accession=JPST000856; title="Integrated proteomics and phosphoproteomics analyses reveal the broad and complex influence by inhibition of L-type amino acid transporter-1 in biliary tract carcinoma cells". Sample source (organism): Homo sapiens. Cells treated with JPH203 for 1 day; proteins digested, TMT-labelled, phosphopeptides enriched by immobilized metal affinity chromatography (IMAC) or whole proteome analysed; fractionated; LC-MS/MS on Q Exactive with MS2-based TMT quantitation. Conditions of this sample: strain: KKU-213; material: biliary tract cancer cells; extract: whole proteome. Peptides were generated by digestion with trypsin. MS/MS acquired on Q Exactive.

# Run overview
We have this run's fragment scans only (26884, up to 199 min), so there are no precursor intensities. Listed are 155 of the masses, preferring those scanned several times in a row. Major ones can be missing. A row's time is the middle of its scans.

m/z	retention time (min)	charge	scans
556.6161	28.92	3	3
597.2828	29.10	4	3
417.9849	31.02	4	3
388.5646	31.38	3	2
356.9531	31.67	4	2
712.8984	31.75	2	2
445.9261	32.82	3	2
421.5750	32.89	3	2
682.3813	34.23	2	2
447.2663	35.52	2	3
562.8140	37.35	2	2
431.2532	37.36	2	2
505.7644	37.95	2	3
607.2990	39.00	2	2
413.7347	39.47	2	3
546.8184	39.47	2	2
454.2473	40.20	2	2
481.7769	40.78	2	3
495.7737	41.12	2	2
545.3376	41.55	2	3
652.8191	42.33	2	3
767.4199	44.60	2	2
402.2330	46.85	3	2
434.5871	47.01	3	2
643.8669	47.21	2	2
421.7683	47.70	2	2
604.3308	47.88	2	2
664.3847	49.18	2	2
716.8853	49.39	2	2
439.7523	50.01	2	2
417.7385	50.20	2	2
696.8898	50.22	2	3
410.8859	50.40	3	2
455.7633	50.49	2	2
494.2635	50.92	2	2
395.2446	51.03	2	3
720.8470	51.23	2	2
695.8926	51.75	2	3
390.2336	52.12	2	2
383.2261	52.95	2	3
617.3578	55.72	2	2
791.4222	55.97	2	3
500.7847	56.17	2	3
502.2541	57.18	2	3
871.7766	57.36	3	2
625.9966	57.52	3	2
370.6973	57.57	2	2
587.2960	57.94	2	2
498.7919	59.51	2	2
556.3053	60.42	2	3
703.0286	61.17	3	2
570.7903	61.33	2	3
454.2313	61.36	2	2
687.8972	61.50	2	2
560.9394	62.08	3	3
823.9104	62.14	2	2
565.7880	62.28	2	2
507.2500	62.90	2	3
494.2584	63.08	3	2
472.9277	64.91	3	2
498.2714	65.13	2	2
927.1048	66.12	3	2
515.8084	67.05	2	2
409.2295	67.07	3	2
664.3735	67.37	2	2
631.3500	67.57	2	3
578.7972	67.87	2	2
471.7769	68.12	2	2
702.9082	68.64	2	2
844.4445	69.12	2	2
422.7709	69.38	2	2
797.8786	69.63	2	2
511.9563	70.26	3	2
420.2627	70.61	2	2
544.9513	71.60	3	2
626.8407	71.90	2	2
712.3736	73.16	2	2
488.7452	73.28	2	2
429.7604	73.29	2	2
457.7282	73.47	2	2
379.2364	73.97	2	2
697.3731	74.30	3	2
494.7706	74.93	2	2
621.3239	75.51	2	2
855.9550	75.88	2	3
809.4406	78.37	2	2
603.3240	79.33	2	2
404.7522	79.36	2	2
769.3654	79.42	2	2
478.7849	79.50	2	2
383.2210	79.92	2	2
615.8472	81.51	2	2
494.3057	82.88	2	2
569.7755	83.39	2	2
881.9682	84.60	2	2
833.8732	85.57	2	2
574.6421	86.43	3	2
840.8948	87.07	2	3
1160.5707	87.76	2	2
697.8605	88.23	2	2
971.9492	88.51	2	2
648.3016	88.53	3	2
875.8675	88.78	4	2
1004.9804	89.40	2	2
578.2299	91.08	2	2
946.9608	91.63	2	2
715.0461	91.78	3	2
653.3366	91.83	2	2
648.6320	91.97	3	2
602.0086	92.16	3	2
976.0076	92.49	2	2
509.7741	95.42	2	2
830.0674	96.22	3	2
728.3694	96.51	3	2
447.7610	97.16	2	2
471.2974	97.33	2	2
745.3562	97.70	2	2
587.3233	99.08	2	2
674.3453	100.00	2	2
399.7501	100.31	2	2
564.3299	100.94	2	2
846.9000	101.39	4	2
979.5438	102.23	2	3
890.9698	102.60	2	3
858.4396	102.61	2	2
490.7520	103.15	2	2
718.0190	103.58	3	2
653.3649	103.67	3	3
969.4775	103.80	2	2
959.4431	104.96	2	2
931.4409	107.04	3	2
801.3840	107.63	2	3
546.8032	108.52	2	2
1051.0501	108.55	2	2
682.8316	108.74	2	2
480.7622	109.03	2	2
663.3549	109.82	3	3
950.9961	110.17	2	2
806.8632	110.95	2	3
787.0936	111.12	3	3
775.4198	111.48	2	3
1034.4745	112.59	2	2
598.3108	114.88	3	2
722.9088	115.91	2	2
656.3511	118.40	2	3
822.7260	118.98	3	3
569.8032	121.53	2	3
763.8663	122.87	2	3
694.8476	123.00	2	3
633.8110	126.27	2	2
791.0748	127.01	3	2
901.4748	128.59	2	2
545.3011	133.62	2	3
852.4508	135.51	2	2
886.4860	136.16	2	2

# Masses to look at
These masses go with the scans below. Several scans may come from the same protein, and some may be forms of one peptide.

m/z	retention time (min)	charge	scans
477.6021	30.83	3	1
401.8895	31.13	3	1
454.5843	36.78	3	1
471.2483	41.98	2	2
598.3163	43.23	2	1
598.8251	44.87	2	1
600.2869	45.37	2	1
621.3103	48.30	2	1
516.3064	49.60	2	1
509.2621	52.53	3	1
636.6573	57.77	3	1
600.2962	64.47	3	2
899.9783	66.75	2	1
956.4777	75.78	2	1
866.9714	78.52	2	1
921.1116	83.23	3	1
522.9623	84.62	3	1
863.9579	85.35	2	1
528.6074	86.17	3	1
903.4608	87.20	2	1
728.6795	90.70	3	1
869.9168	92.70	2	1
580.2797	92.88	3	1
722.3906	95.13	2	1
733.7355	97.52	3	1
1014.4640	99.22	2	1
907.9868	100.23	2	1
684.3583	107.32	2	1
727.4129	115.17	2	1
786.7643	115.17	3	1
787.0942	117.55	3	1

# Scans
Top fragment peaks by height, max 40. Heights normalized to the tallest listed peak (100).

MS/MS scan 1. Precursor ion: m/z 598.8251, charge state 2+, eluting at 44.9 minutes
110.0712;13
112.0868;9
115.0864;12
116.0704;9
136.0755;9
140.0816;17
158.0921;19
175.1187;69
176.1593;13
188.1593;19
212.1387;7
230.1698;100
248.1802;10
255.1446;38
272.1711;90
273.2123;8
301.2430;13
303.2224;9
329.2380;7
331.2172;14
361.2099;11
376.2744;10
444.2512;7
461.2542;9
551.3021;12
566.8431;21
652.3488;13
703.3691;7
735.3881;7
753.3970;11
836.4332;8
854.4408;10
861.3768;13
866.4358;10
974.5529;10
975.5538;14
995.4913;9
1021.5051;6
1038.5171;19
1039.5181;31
Best candidate: [+229.1629]-TYGTTTAPR (prob. 99%)
Protein: 182 kDa tankyrase-1-binding protein (TNKS1BP1, Q9C0C2)
Ion assignments:
mz,ion
112.09,immonium R-NH3
136.08,immonium Y
158.09,y1-NH3
175.12,y1
230.17,intact tag
255.14,y2-NH3
272.17,y2
303.22,a1
331.22,b1
444.25,y4
551.30,b3
652.35,b4
703.37,y7
735.39,b5-H2O
753.40,b5
836.43,b6-H2O
854.44,b6
866.44,y8

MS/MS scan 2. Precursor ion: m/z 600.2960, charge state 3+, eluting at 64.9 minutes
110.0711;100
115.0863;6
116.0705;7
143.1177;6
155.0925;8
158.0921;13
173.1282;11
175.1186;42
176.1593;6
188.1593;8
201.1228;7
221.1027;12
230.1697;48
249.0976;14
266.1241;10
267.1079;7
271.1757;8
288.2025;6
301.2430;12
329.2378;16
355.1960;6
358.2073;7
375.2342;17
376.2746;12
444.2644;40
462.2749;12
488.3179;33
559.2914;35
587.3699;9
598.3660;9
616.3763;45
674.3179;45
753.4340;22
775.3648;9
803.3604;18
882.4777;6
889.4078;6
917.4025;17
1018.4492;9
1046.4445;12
Best candidate: [+229.1629]-VDN[+0.9840]DENEHQLSLR (prob. 99%)
Protein: Nucleophosmin (NPM1, P06748)
Ion assignments:
mz,ion
110.07,immonium H
158.09,y1-NH3
173.13,int LS-CO
175.12,y1
201.12,int LS
230.17,intact tag
249.10,int EH-H2O
266.12,int HQ
267.11,int EH
271.18,y2-NH3
288.20,y2
301.24,a1
329.24,b1
358.21,y3-NH3
375.23,y3
444.26,b2
488.32,y4
559.29,b3
598.37,y5-H2O
616.38,y5
674.32,b4
753.43,y6
775.36,a5
803.36,b5
882.48,y7
889.41,a6
917.40,b6
1018.45,a7
1046.44,b7

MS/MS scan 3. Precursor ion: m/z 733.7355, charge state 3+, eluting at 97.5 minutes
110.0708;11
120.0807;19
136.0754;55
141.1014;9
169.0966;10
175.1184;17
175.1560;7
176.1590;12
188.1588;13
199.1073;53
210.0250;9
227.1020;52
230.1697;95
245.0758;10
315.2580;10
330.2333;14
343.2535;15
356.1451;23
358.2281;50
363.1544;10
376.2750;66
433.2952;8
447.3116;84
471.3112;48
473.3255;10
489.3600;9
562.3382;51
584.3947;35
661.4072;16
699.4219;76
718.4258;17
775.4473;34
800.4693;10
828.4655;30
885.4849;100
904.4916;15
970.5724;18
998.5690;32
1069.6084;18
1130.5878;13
Best candidate: [+229.1629]-QLIDEGIAPEEGGVDAK[+229.1629] (prob. 99%)
Protein: Zinc finger C3HC-type protein 1 (ZC3HC1, Q86WB0)
Ion assignments:
mz,ion
141.10,int AP-CO
169.10,int AP
199.11,int PE-CO
227.10,int PE
230.17,intact tag
245.08,int DE
330.23,a1
356.15,int PEE
358.23,b1
376.28,y1
447.31,y2
471.31,b2
562.34,y3
584.39,b3
661.41,y4
699.42,b4
718.43,y5
775.45,y6
800.47,a5
828.47,b5
885.48,b6
904.49,y7
970.57,a7
998.57,b7
1069.61,b8
1130.59,y9

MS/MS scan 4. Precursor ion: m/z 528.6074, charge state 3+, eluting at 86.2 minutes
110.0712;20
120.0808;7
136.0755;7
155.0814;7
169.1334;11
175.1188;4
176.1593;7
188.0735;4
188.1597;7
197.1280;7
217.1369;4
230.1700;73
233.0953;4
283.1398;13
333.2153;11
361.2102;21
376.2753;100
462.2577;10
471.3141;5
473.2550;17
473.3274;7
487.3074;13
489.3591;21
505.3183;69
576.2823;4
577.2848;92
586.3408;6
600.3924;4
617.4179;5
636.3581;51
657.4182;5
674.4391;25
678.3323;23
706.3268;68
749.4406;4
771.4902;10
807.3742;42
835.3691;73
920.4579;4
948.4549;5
Best candidate: [+229.1629]-MTDEEIMEK[+229.1629] (prob. 99%)
Protein: Serine/threonine-protein kinase PAK 2 (PAK2, Q13177)
Ion assignments:
mz,ion
230.17,intact tag
333.22,a1
361.21,b1
376.28,y1
462.26,b2
487.31,y2-H2O
505.32,y2
577.28,b3
636.36,y3
678.33,a4
706.33,b4
749.44,y4
807.37,a5
835.37,b5
920.46,a6
948.45,b6

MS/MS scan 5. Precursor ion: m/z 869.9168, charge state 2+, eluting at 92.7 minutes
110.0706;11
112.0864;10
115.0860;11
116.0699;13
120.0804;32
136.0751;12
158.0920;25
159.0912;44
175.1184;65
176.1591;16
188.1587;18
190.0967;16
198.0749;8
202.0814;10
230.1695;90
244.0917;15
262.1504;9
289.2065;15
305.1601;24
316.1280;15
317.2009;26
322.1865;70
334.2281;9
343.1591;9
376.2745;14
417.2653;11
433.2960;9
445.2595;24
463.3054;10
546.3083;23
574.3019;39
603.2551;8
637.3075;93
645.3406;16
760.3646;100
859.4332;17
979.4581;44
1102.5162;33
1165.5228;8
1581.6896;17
Best candidate: [+229.1629]-SQEADVQDWEFR (prob. 99%)
Protein: 182 kDa tankyrase-1-binding protein (TNKS1BP1, Q9C0C2)
Ion assignments:
mz,ion
112.09,immonium R-NH3
120.08,immonium F
158.09,y1-NH3
159.09,immonium W
175.12,y1
230.17,intact tag
244.09,int QD
289.21,a1
305.16,y2-NH3
316.13,int WE
317.20,b1
322.19,y2
343.16,int DVQ
417.27,a2
445.26,b2
546.31,a3
574.30,b3
637.31,y4
645.34,b4
760.36,b5
859.43,b6
979.46,y7
1102.52,b8
1165.52,y9

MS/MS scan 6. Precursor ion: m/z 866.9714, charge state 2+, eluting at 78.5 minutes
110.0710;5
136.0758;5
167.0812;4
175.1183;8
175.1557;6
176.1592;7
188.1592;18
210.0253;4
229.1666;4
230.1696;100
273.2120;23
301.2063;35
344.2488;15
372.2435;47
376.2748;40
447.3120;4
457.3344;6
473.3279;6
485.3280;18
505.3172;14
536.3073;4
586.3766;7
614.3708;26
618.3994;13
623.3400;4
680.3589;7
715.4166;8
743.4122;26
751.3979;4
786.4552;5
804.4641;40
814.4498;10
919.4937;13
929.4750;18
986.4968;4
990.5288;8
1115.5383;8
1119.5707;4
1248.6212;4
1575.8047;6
Best candidate: [+229.1629]-AALEEAN[+0.9840]GEIEK[+229.1629] (prob. 99%)
Protein: Mixed lineage kinase domain-like protein (MLKL, Q8NB16)
Ion assignments:
mz,ion
230.17,intact tag
273.21,a1
301.21,b1
344.25,a2
372.24,b2
376.27,y1
457.33,a3
485.33,b3
505.32,y2
586.38,a4
614.37,b4
618.40,y3
715.42,a5
743.41,b5
786.46,y5-H2O
804.46,y5
814.45,b6
919.49,y6
929.48,b7
986.50,b8
990.53,y7
1115.54,b9
1119.57,y8
1248.62,y9

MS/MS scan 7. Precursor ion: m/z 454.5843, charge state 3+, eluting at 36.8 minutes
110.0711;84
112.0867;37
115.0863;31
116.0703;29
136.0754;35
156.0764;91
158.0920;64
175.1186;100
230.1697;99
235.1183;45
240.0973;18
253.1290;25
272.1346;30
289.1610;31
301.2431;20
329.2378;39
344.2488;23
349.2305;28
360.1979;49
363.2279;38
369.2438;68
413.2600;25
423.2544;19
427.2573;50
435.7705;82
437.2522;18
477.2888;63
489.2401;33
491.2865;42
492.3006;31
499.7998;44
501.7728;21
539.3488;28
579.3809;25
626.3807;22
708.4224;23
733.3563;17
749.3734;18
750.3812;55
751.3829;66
Best candidate: [+229.1629]-RLGSTEEAGGR (prob. 90%)
Protein: Transmembrane protein 41A (TMEM41A, Q96HV5)
Ion assignments:
mz,ion
112.09,immonium R-NH3
158.09,y1-NH3
175.12,y1
230.17,intact tag
272.13,y3-NH3
289.16,y3
360.20,y4
437.25,b6++
489.24,y5
501.77,b7++
539.35,b3-NH3
626.38,b4-NH3

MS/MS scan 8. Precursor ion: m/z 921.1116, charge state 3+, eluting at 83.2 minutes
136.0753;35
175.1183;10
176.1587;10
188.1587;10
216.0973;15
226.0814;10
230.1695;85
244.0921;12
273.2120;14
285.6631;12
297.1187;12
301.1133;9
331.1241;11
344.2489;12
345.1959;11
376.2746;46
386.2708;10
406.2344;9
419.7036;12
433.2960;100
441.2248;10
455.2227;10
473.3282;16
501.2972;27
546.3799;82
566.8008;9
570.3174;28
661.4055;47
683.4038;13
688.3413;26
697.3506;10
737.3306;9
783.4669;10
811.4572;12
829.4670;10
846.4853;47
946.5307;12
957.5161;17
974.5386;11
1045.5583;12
Best candidate: [+229.1629]-RDS[+79.9663]LGAYASQDANEQGQDLGK[+229.1629] (prob. 99%)
Protein: 182 kDa tankyrase-1-binding protein (TNKS1BP1, Q9C0C2)
Ion assignments:
mz,ion
136.08,immonium Y
216.10,int SQ
230.17,intact tag
244.09,int QD
285.66,b3-H3PO4++
301.11,int DAN
331.12,int SQD
376.27,y1
386.27,b1
406.23,b6-H3PO4++
419.70,b5++
433.30,y2
455.22,b6++
501.30,b2
546.38,y3
566.80,b9-H3PO4++
570.32,b3-H3PO4
661.41,y4
683.40,b4-H3PO4
688.34,b11-H3PO4++
737.33,b11++
811.46,b6-H3PO4
829.47,y6-NH3
846.49,y6
957.52,y7-NH3
974.54,y7
1045.56,b8-H3PO4

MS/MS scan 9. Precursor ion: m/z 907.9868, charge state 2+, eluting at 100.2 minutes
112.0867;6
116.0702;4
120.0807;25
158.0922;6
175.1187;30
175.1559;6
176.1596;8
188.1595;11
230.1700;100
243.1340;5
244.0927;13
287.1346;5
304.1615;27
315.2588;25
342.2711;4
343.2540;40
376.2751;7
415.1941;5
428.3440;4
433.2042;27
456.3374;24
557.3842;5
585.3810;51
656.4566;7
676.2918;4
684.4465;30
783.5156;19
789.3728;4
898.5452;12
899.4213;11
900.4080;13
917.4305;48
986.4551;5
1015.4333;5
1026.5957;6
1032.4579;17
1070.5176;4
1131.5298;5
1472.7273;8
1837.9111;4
Best candidate: [+229.1629]-ILEVVN[+0.9840]QIQDEER (prob. 99%)
Protein: Endonuclease domain-containing 1 protein (ENDOD1, O94919)
Ion assignments:
mz,ion
112.09,immonium R-NH3
158.09,y1-NH3
175.12,y1
230.17,intact tag
243.13,int LE
244.09,int N[+0.9840]Q
287.13,y2-NH3
304.16,y2
315.26,a1
343.25,b1
415.19,y3-H2O
428.34,a2
433.20,y3
456.34,b2
557.38,a3
585.38,b3
656.46,a4
676.29,y5
684.45,b4
783.52,b5
789.37,y6
898.55,b6
899.42,y7-H2O
900.41,y7-NH3
917.43,y7
1015.43,y8-NH3
1026.60,b7
1032.46,y8
1131.53,y9
1472.73,y12

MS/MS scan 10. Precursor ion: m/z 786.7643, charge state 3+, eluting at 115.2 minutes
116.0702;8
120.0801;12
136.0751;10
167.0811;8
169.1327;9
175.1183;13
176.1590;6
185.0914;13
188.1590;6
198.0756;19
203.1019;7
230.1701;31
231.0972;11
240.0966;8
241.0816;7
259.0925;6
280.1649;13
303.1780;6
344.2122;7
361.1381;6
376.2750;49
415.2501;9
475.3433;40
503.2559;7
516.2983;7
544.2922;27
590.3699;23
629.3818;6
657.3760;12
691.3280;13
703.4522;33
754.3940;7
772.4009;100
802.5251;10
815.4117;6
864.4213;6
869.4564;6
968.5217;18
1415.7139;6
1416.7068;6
Best candidate: [+229.1629]-NAELDPVTTEEQVLDVK[+229.1629] (prob. 99%)
Protein: Mitofusin-2 (MFN2, O95140)
Ion assignments:
mz,ion
185.09,int TT-H2O
203.10,int TT
230.17,intact tag
231.10,int TE
241.08,int EE-H2O
259.09,int EE
344.21,b1
376.28,y1
415.25,b2
475.34,y2
516.30,a3
544.29,b3
590.37,y3
629.38,a4
657.38,b4
703.45,y4
754.39,b5-H2O
772.40,b5
802.53,y5
869.46,b6
968.52,b7

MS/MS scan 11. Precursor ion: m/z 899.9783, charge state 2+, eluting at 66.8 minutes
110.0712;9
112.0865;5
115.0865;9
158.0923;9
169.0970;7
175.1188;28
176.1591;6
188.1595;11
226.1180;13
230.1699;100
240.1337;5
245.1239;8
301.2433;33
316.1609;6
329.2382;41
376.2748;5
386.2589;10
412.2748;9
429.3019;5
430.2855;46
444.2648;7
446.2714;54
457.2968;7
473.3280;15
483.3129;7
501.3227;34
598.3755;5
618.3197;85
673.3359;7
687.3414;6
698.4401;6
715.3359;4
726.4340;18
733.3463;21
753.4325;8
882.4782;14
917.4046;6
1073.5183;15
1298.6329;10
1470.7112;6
Best candidate: [+229.1629]-VTAPQPAATN[+0.9840]GDLASR (prob. 99%)
Protein: Calcium-transporting ATPase type 2C member 1 (ATP2C1, P98194)
Ion assignments:
mz,ion
112.09,immonium R-NH3
158.09,y1-NH3
169.10,int AP
175.12,y1
226.12,int PQ
230.17,intact tag
240.13,int PAA
245.12,y2-NH3
301.24,a1
316.16,y3-NH3
329.24,b1
412.27,b2-H2O
430.29,b2
446.27,y4
473.33,a3
483.31,b3-H2O
501.32,b3
598.38,b4
618.32,y6
698.44,a5
715.34,y7-H2O
726.43,b5
733.35,y7
1073.52,y11
1298.63,y13
1470.71,y15

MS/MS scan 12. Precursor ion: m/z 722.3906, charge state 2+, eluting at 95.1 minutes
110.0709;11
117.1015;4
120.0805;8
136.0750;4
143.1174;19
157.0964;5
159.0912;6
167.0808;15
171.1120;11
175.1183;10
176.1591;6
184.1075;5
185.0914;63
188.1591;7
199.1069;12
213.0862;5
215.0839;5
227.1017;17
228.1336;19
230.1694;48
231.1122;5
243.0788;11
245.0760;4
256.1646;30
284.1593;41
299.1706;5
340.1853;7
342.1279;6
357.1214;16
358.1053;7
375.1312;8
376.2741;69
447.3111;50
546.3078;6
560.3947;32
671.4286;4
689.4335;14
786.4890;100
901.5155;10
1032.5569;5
Best candidate: [+42.0106]-AAVQMDPELAK[+229.1629] (prob. 99%)
Protein: Protein AAR2 homolog (AAR2, Q9Y312)
Ion assignments:
mz,ion
143.12,int AV-CO
157.10,a2
167.08,b2-H2O
171.11,int AV
185.09,b2
199.11,int PE-CO
213.09,int DP
227.10,int PE
228.13,int VQ
230.17,intact tag
256.16,a3
284.16,b3
299.17,int AVQ
340.19,int PEL
342.13,int DPE
375.13,int QMD
376.27,y1
447.31,y2
560.39,y3
671.43,y4-H2O
689.43,y4
786.49,y5
901.52,y6
1032.56,y7

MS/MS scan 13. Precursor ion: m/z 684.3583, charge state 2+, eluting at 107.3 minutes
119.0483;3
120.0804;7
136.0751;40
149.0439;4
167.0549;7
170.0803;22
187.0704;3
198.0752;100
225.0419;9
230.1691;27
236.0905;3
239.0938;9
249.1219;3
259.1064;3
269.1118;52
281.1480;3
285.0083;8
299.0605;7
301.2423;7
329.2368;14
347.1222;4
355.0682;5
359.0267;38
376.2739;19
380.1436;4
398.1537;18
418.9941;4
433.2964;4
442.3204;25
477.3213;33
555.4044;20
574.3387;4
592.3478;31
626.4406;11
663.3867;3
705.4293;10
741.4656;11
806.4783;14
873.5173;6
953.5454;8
Best candidate: [+229.1629]-VIIADC[+57.0215]GEYV (prob. 99%)
Protein: Peptidyl-prolyl cis-trans isomerase E (PPIE, Q9UNP9)
Ion assignments:
mz,ion
136.08,immonium Y
230.17,intact tag
281.15,y2
301.24,a1
329.24,b1
442.32,b2
555.40,b3
626.44,b4
741.47,b5

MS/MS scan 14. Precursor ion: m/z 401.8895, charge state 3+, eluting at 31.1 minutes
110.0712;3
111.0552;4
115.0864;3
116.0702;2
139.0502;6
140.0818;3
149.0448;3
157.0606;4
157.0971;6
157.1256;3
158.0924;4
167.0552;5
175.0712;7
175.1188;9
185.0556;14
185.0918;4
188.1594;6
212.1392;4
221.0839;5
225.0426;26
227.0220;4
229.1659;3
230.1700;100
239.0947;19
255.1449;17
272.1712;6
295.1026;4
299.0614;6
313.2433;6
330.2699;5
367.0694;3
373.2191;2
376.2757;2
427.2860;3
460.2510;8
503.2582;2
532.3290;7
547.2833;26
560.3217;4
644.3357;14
Best candidate: DSK[+229.1629]PSSTPR (prob. 99%)
Protein: Nucleophosmin (NPM1, P06748)
Ion assignments:
mz,ion
158.09,y1-NH3
175.07,a2
175.12,y1
185.06,b2-H2O
230.17,intact tag
255.14,y2-NH3
272.17,y2
373.22,y3
460.25,y4
532.33,a3
547.28,y5
560.32,b3
644.34,y6

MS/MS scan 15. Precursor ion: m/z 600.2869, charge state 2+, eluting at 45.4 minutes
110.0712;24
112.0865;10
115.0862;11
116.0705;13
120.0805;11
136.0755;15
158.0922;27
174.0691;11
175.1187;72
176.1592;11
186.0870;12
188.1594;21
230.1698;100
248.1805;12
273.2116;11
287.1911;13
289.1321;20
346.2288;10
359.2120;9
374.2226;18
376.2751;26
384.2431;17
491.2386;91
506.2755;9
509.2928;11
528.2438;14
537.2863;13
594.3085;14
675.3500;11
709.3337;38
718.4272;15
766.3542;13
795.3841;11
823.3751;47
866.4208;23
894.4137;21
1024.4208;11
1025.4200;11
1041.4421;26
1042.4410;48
Best candidate: [+229.1629]-GSYGN[+0.9840]GGAMR (prob. 99%)
Protein: ADP-ribosylhydrolase ARH3 (ADPRS, Q9NX46)
Ion assignments:
mz,ion
112.09,immonium R-NH3
136.08,immonium Y
158.09,y1-NH3
175.12,y1
186.09,int GGA
230.17,intact tag
287.19,b1
289.13,y2-NH3
346.23,a2
374.22,b2
491.24,y5
509.29,a3
537.29,b3
594.31,b4
709.33,b5
766.35,b6
795.38,a7
823.38,b7
866.42,a8
894.41,b8

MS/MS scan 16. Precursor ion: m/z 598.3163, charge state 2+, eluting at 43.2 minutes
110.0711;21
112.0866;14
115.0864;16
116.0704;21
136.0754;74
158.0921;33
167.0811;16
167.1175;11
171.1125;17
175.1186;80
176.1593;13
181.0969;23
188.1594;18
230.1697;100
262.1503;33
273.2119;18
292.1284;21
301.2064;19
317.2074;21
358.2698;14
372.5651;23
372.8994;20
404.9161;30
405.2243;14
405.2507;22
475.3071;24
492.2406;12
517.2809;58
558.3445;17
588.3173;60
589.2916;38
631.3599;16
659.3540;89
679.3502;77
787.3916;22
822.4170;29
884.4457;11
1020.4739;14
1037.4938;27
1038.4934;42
Best candidate: [+229.1629]-ATDAAYQAR (prob. 99%)
Protein: Bromodomain-containing protein 8 (BRD8, Q9H0E9)
Ion assignments:
mz,ion
112.09,immonium R-NH3
136.08,immonium Y
158.09,y1-NH3
175.12,y1
230.17,intact tag
273.21,a1
292.13,int YQ
301.21,b1
517.28,b3
588.32,b4
631.36,a5
659.35,b5
679.35,y6
822.42,b6

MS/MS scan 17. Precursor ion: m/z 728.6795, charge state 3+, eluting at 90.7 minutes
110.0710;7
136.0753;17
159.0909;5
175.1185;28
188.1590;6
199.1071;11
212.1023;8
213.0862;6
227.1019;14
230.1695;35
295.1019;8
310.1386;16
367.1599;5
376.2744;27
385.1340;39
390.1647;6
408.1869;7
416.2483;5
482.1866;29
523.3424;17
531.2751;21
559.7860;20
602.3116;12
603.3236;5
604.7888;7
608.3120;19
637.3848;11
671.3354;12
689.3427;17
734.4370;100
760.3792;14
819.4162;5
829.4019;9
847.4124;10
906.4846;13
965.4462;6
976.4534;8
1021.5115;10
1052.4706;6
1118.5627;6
Best candidate: [+229.1629]-WDASASEPEYMEEVRR (prob. 99%)
Protein: Mitofusin-2 (MFN2, O95140)
Ion assignments:
mz,ion
136.08,immonium Y
159.09,immonium W
175.12,y1
230.17,intact tag
390.16,int PEY
416.25,b1
531.28,b2
602.31,b3
604.79,y9++
671.34,b4-H2O
689.34,b4
760.38,b5
819.42,y6
829.40,b6-H2O
847.41,b6
965.45,y7-NH3
976.45,b7

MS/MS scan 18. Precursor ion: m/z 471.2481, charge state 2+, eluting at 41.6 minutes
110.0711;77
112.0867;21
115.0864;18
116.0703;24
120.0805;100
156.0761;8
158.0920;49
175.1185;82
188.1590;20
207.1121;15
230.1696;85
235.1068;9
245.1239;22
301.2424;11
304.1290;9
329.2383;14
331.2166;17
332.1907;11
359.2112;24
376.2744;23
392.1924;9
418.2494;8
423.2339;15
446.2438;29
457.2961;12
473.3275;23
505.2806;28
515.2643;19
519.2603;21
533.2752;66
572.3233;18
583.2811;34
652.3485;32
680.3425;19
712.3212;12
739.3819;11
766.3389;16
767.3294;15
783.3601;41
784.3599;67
Best candidate: unassigned

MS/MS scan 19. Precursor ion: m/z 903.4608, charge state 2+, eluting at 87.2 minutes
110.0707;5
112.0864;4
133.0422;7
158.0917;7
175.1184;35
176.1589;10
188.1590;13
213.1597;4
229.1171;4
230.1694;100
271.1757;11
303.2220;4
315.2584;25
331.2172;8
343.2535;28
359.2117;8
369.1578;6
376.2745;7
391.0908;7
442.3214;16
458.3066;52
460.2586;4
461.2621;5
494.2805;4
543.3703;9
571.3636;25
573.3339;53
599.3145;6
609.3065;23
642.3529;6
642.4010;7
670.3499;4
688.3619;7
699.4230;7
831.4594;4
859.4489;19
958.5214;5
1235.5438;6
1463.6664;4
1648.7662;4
Best candidate: [+229.1629]-IVEAGC[+57.0215]VC[+57.0215]N[+0.9840]DAVIR (prob. 99%)
Protein: Calcium-transporting ATPase type 2C member 1 (ATP2C1, P98194)
Ion assignments:
mz,ion
112.09,immonium R-NH3
133.04,immonium C(cam)
158.09,y1-NH3
175.12,y1
213.16,int VI
229.12,int VE
230.17,intact tag
271.18,y2-NH3
315.26,a1
343.25,b1
391.09,int C[+57.0215]N[+0.9840]D
442.32,b2
458.31,y4
543.37,a3
571.36,b3
573.33,y5
642.40,b4
670.35,y6-H2O
688.36,y6
699.42,b5
831.46,a6
859.45,b6
958.52,b7
1235.54,y11
1463.67,y13

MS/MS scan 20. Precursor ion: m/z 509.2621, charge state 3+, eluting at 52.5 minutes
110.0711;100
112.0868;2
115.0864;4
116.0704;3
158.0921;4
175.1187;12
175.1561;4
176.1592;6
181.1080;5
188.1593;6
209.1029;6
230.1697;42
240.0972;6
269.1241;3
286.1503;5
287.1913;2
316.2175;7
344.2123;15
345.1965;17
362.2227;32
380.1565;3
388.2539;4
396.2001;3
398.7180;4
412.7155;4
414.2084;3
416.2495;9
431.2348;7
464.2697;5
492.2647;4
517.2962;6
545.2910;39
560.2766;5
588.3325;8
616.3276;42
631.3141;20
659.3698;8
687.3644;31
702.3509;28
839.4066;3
Best candidate: [+229.1629]-WEAAHAAEQQR (prob. 99%)
Protein: a variant or close relative of HLA class I histocompatibility antigen, A alpha chain (HLA-A, P04439)
Ion assignments:
mz,ion
110.07,immonium H
112.09,immonium R-NH3
158.09,y1-NH3
175.12,y1
181.11,int AH-CO
209.10,int AH
230.17,intact tag
286.15,y2-NH3
388.25,a1
412.72,b5++
414.21,y3-NH3
416.25,b1
431.23,y3
517.30,a2
545.29,b2
560.28,y4
588.33,a3
616.33,b3
631.31,y5
659.37,a4
687.36,b4
702.35,y6
839.41,y7

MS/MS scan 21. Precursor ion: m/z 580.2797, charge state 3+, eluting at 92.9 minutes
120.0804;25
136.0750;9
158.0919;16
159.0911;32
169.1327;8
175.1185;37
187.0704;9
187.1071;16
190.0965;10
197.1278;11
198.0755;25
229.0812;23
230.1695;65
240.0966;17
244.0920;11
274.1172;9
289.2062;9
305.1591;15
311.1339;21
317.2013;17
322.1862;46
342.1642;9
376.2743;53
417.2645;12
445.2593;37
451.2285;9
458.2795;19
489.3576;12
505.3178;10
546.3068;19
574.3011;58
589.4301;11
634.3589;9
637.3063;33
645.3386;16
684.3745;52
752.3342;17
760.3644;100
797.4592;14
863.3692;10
Same neutral mass as scan 5, at another charge and at about the same time. Shared peaks include that scan's b1, b2, b3, b4, b5, y1, y2 and y4.
Best candidate: [+229.1629]-SQEADVQDWEFR (prob. 99%)
Protein: 182 kDa tankyrase-1-binding protein (TNKS1BP1, Q9C0C2)
Ion assignments:
mz,ion
120.08,immonium F
158.09,y1-NH3
159.09,immonium W
175.12,y1
187.07,int AD
230.17,intact tag
244.09,int QD
289.21,a1
305.16,y2-NH3
317.20,b1
322.19,y2
417.26,a2
445.26,b2
451.23,y3
546.31,a3
574.30,b3
637.31,y4
645.34,b4
752.33,y5
760.36,b5
863.37,y6-NH3

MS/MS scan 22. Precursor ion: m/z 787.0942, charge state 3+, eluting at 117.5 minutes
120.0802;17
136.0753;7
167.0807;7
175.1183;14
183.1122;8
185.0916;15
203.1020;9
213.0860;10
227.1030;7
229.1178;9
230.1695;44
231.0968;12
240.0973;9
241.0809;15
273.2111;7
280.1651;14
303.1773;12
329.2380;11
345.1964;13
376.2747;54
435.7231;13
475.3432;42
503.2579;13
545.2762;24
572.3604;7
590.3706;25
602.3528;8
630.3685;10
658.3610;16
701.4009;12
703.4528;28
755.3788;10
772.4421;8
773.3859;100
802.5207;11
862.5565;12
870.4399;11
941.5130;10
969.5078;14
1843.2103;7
Relative to scan 10, this peptide measures about 0.99 Da heavier. Recurring here: scan 10's y1, y2, y3, y4 and y5. Shifted by that mass: that scan's b1 to 345.20, b3 to 545.28, b4 to 658.36, b5 to 773.39, b6 to 870.44.
Best candidate: [+229.1629]-N[+0.9840]AELDPVTTEEQVLDVK[+229.1629] (prob. 99%)
Protein: Mitofusin-2 (MFN2, O95140)
Ion assignments:
mz,ion
185.09,int DP-CO
203.10,int TT
213.09,int DP
229.12,int LD
230.17,intact tag
231.10,int TE
345.20,b1
376.27,y1
475.34,y2
545.28,b3
572.36,y3-H2O
590.37,y3
630.37,a4
658.36,b4
703.45,y4
755.38,b5-H2O
773.39,b5
802.52,y5
870.44,b6
941.51,a7
969.51,b7

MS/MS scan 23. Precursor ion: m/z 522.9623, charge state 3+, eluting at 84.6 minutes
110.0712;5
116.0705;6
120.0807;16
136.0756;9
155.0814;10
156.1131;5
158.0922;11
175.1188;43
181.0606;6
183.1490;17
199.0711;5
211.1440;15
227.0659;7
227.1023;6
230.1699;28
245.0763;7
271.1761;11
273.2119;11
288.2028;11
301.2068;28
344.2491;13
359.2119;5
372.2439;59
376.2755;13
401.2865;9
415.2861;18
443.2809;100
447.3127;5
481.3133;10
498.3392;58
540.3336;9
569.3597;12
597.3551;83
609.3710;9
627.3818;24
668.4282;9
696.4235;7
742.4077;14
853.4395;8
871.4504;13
Best candidate: [+229.1629]-AAAPGVEDEPLLR (prob. 99%)
Protein: Ribonucleoside-diphosphate reductase subunit M2 (RRM2, P31350)
Ion assignments:
mz,ion
155.08,int PG
158.09,y1-NH3
175.12,y1
183.15,int PL-CO
211.14,int PL
227.07,int ED-H2O
227.10,int EP
230.17,intact tag
245.08,int ED
271.18,y2-NH3
273.21,a1
288.20,y2
301.21,b1
344.25,a2
372.24,b2
401.29,y3
415.29,a3
443.28,b3
481.31,y4-NH3
498.34,y4
540.33,b4
569.36,a5
597.36,b5
609.37,y5-H2O
627.38,y5
668.43,a6
696.42,b6
742.41,y6
853.44,y7-H2O
871.45,y7

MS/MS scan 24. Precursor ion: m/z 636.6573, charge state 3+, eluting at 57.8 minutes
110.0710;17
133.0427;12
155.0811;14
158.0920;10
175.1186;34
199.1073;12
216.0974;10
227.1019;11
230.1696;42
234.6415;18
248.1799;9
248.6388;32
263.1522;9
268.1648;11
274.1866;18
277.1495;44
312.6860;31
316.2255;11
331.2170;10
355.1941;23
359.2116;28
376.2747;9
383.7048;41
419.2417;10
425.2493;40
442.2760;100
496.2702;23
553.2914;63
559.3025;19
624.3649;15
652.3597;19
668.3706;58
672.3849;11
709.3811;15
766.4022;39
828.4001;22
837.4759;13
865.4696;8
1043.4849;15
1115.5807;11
Best candidate: [+229.1629]-EHGVGGVSQC[+57.0215]PEPGLR (prob. 99%)
Protein: 182 kDa tankyrase-1-binding protein (TNKS1BP1, Q9C0C2)
Ion assignments:
mz,ion
110.07,immonium H
133.04,immonium C(cam)
155.08,int PG
158.09,y1-NH3
175.12,y1
199.11,int PE-CO
216.10,int SQ
227.10,int PE
230.17,intact tag
248.64,b2++
268.16,int PGL
277.15,b3++
331.22,a1
355.19,b5++
359.21,b1
383.70,b6++
425.25,y4-NH3
442.28,y4
496.27,b2
553.29,b3
624.36,a4
652.36,b4
668.37,y6
709.38,b5
766.40,b6
828.40,y7
837.48,a7
865.47,b7
1043.48,y9

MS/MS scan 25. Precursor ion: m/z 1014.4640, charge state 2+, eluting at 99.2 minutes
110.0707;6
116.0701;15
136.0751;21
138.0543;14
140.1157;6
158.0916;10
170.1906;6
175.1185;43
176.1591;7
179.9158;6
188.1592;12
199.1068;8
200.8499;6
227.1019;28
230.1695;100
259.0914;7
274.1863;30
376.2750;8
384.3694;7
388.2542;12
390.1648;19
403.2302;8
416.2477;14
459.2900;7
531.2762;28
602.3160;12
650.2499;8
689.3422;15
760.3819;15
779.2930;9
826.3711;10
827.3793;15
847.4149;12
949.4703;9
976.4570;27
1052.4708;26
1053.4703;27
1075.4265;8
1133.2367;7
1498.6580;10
Relative to scan 17, the neutral mass is about 156.10 Da lighter. The peaks in common include scan 17's b1, b2, b3, b4, b5, b6, b7 and y1.
Best candidate: [+229.1629]-WDASASEPEYMEEVR (prob. 99%)
Protein: Mitofusin-2 (MFN2, O95140)
Ion assignments:
mz,ion
136.08,immonium Y
158.09,y1-NH3
175.12,y1
199.11,int EP-CO
227.10,int EP
230.17,intact tag
259.09,int EE
274.19,y2
388.25,a1
390.16,int PEY
403.23,y3
416.25,b1
531.28,b2
602.32,b3
650.25,int PEYME
689.34,b4
760.38,b5
779.29,int PEYMEE
826.37,y6
847.41,b6
976.46,b7
1052.47,y8
1053.47,y8 isotope

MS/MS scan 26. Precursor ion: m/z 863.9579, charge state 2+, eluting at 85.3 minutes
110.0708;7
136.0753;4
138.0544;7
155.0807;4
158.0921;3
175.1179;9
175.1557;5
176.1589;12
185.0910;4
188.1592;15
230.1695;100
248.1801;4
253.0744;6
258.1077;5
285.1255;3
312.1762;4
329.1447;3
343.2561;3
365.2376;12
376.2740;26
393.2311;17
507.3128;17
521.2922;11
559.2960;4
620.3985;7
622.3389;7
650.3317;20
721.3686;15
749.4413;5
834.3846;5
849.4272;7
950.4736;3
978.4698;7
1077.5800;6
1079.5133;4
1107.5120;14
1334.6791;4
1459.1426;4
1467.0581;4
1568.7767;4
Best candidate: [+229.1629]-YQEAQEEIMK[+229.1629] (prob. 99%)
Protein: Ankycorbin (RAI14, Q9P0K7)
Ion assignments:
mz,ion
136.08,immonium Y
230.17,intact tag
258.11,int QE
329.14,int QEA
365.24,a1
376.27,y1
393.23,b1
507.31,y2
521.29,b2
620.40,y3
622.34,a3
650.33,b3
721.37,b4
749.44,y4
849.43,b5
950.47,a6
978.47,b6
1077.58,y7
1079.51,a7
1107.51,b7
1334.68,y9

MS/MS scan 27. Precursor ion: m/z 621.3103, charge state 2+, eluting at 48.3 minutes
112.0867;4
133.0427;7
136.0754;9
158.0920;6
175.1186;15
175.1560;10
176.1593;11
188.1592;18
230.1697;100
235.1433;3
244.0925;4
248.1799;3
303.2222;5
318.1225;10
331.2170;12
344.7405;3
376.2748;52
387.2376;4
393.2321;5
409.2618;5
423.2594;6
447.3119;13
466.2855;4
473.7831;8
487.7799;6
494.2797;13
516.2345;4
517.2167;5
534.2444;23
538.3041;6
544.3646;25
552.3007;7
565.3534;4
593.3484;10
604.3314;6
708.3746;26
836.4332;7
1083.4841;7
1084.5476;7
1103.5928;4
Best candidate: [+229.1629]-TYVDQAC[+57.0215]R (prob. 99%)
Protein: NTF2-related export protein 2 (NXT2, Q9NPJ8) (or a close relative)
Ion assignments:
mz,ion
112.09,immonium R-NH3
133.04,immonium C(cam)
136.08,immonium Y
158.09,y1-NH3
175.12,y1
230.17,intact tag
303.22,a1
318.12,y2-NH3
331.22,b1
466.29,a2
494.28,b2
516.23,y4-H2O
517.22,y4-NH3
534.24,y4
565.35,a3
593.35,b3
708.37,b4
836.43,b5

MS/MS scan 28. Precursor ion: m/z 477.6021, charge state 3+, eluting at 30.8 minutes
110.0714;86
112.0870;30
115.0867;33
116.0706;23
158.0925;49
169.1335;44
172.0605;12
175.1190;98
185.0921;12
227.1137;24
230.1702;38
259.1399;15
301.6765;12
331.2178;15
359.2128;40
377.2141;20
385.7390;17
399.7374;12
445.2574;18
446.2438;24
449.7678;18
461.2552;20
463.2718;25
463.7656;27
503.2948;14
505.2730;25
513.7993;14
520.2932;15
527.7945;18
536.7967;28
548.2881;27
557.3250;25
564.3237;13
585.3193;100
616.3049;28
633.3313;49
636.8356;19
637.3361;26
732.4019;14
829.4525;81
Best candidate: [+229.1629]-ESRPVQQTTR (prob. 99%)
Protein: E3 ubiquitin-protein ligase RNF6 (RNF6, Q9Y252)
Ion assignments:
mz,ion
112.09,immonium R-NH3
158.09,y1-NH3
175.12,y1
230.17,intact tag
259.14,y2-NH3
301.68,b3++
331.22,a1
359.21,b1
377.21,y3
399.74,b5++
446.24,b2
463.77,b6++
505.27,y4
527.79,b7++
536.80,y9++
585.32,b3-NH3
616.30,y5-NH3
633.33,y5
732.40,y6
829.45,y7

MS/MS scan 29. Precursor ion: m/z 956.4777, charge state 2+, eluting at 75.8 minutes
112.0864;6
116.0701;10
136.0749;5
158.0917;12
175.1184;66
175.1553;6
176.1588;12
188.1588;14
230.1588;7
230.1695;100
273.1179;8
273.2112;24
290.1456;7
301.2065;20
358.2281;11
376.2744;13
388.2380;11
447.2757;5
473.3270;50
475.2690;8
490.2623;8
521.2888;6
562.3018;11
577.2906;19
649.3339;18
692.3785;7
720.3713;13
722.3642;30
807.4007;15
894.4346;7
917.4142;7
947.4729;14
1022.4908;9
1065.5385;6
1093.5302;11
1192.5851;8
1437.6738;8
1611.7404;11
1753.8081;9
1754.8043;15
Best candidate: [+229.1629]-ASSSSASSAGALESSLDR (prob. 99%)
Protein: Regulation of nuclear pre-mRNA domain-containing protein 2 (RPRD2, Q5VT52)
Ion assignments:
mz,ion
112.09,immonium R-NH3
158.09,y1-NH3
175.12,y1
230.17,intact tag
273.12,y2-NH3
273.21,a1
290.15,y2
301.21,b1
388.24,b2
447.28,a3
475.27,b3
490.26,y4
562.30,b4
577.29,y5
649.33,b5
692.38,a6
720.37,b6
807.40,b7
894.43,b8
947.47,y9
1022.49,b10
1065.54,a11
1093.53,b11
1192.59,y12
1437.67,y15
1611.74,y17

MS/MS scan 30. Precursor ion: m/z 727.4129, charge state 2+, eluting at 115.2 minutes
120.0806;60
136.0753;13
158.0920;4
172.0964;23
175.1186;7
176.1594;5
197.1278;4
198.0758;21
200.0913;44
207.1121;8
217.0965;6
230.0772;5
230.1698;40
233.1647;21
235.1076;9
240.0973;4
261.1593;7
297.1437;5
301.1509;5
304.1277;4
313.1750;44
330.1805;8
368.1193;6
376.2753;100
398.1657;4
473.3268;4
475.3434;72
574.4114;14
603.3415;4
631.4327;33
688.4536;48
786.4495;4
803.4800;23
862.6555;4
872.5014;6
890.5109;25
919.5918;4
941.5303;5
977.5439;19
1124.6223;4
Best candidate: none found

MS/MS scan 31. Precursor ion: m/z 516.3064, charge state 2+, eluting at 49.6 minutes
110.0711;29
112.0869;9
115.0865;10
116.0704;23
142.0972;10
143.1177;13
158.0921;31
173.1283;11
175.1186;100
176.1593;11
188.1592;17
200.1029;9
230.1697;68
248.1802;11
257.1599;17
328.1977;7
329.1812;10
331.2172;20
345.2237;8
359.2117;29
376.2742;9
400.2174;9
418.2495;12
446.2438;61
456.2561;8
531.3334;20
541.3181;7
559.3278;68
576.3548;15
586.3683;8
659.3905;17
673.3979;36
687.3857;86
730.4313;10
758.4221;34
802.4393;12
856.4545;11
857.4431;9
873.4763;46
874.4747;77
Best candidate: [+229.1629]-ESIQAVR (prob. 99%)
Protein: Pre-mRNA-splicing factor ATP-dependent RNA helicase DHX16 (DHX16, O60231)
Ion assignments:
mz,ion
112.09,immonium R-NH3
158.09,y1-NH3
175.12,y1
200.10,int QA
230.17,intact tag
257.16,y2-NH3
328.20,y3-NH3
329.18,int SIQ
331.22,a1
345.22,y3
359.21,b1
400.22,int SIQA
418.25,a2
446.24,b2
456.26,y4-NH3
531.33,a3
541.32,b3-H2O
559.33,b3
586.37,y5
659.39,a4
673.40,y6
687.39,b4
730.43,a5
758.42,b5

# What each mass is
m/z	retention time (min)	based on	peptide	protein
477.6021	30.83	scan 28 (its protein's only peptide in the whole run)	[+229.1629]-ESRPVQQTTR	RNF6 (rests on one peptide)
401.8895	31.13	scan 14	DSK[+229.1629]PSSTPR	NPM1
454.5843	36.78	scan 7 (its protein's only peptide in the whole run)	[+229.1629]-RLGSTEEAGGR	TMEM41A (rests on one peptide)
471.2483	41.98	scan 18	unassigned	-
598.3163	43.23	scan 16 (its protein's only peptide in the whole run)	[+229.1629]-ATDAAYQAR	BRD8 (rests on one peptide)
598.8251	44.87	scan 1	[+229.1629]-TYGTTTAPR	TNKS1BP1
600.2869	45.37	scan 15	[+229.1629]-GSYGN[+0.9840]GGAMR	ADPRS
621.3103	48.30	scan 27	[+229.1629]-TYVDQAC[+57.0215]R	NXT2 (or a close relative)
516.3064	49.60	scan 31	[+229.1629]-ESIQAVR	DHX16
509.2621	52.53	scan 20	[+229.1629]-WEAAHAAEQQR	a variant or close relative of HLA-A
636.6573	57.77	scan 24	[+229.1629]-EHGVGGVSQC[+57.0215]PEPGLR	TNKS1BP1
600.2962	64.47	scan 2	[+229.1629]-VDN[+0.9840]DENEHQLSLR	NPM1
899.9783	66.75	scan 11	[+229.1629]-VTAPQPAATN[+0.9840]GDLASR	ATP2C1
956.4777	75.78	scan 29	[+229.1629]-ASSSSASSAGALESSLDR	RPRD2
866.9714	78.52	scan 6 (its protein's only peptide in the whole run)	[+229.1629]-AALEEAN[+0.9840]GEIEK[+229.1629]	MLKL (rests on one peptide)
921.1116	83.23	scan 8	[+229.1629]-RDS[+79.9663]LGAYASQDANEQGQDLGK[+229.1629]	TNKS1BP1
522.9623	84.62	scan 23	[+229.1629]-AAAPGVEDEPLLR	RRM2
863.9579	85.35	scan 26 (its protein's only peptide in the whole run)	[+229.1629]-YQEAQEEIMK[+229.1629]	RAI14 (rests on one peptide)
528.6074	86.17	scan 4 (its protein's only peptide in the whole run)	[+229.1629]-MTDEEIMEK[+229.1629]	PAK2 (rests on one peptide)
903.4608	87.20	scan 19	[+229.1629]-IVEAGC[+57.0215]VC[+57.0215]N[+0.9840]DAVIR	ATP2C1
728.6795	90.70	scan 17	[+229.1629]-WDASASEPEYMEEVRR	MFN2
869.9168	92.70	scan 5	[+229.1629]-SQEADVQDWEFR	TNKS1BP1
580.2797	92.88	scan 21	[+229.1629]-SQEADVQDWEFR	TNKS1BP1
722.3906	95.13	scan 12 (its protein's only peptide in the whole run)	[+42.0106]-AAVQMDPELAK[+229.1629]	AAR2 (rests on one peptide)
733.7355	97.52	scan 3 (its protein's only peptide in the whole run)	[+229.1629]-QLIDEGIAPEEGGVDAK[+229.1629]	ZC3HC1 (rests on one peptide)
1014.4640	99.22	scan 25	[+229.1629]-WDASASEPEYMEEVR	MFN2
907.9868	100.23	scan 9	[+229.1629]-ILEVVN[+0.9840]QIQDEER	ENDOD1
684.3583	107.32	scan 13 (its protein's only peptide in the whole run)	[+229.1629]-VIIADC[+57.0215]GEYV	PPIE (rests on one peptide)
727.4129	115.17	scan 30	unassigned	-
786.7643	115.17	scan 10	[+229.1629]-NAELDPVTTEEQVLDVK[+229.1629]	MFN2
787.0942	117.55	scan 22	[+229.1629]-N[+0.9840]AELDPVTTEEQVLDVK[+229.1629]	MFN2

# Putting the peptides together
- Scans 1, 5, 8, 21 and 24: 4 peptides of 182 kDa tankyrase-1-binding protein (TNKS1BP1, Q9C0C2). These scans cover residues 201-209, 836-847, 891-911 and 1364-1379 of its 1729 residues.
- Scans 2 and 14: 2 peptides of Nucleophosmin (NPM1, P06748). These scans cover residues 33-45 and 213-221 of its 294 residues.
- Scans 10, 17, 22 and 25: 3 peptides of Mitofusin-2 (MFN2, O95140). These scans cover residues 63-79 and 260-275 of its 757 residues.
- Scans 11 and 19: 2 peptides of Calcium-transporting ATPase type 2C member 1 (ATP2C1, P98194). These scans cover residues 198-213 and 404-417 of its 919 residues.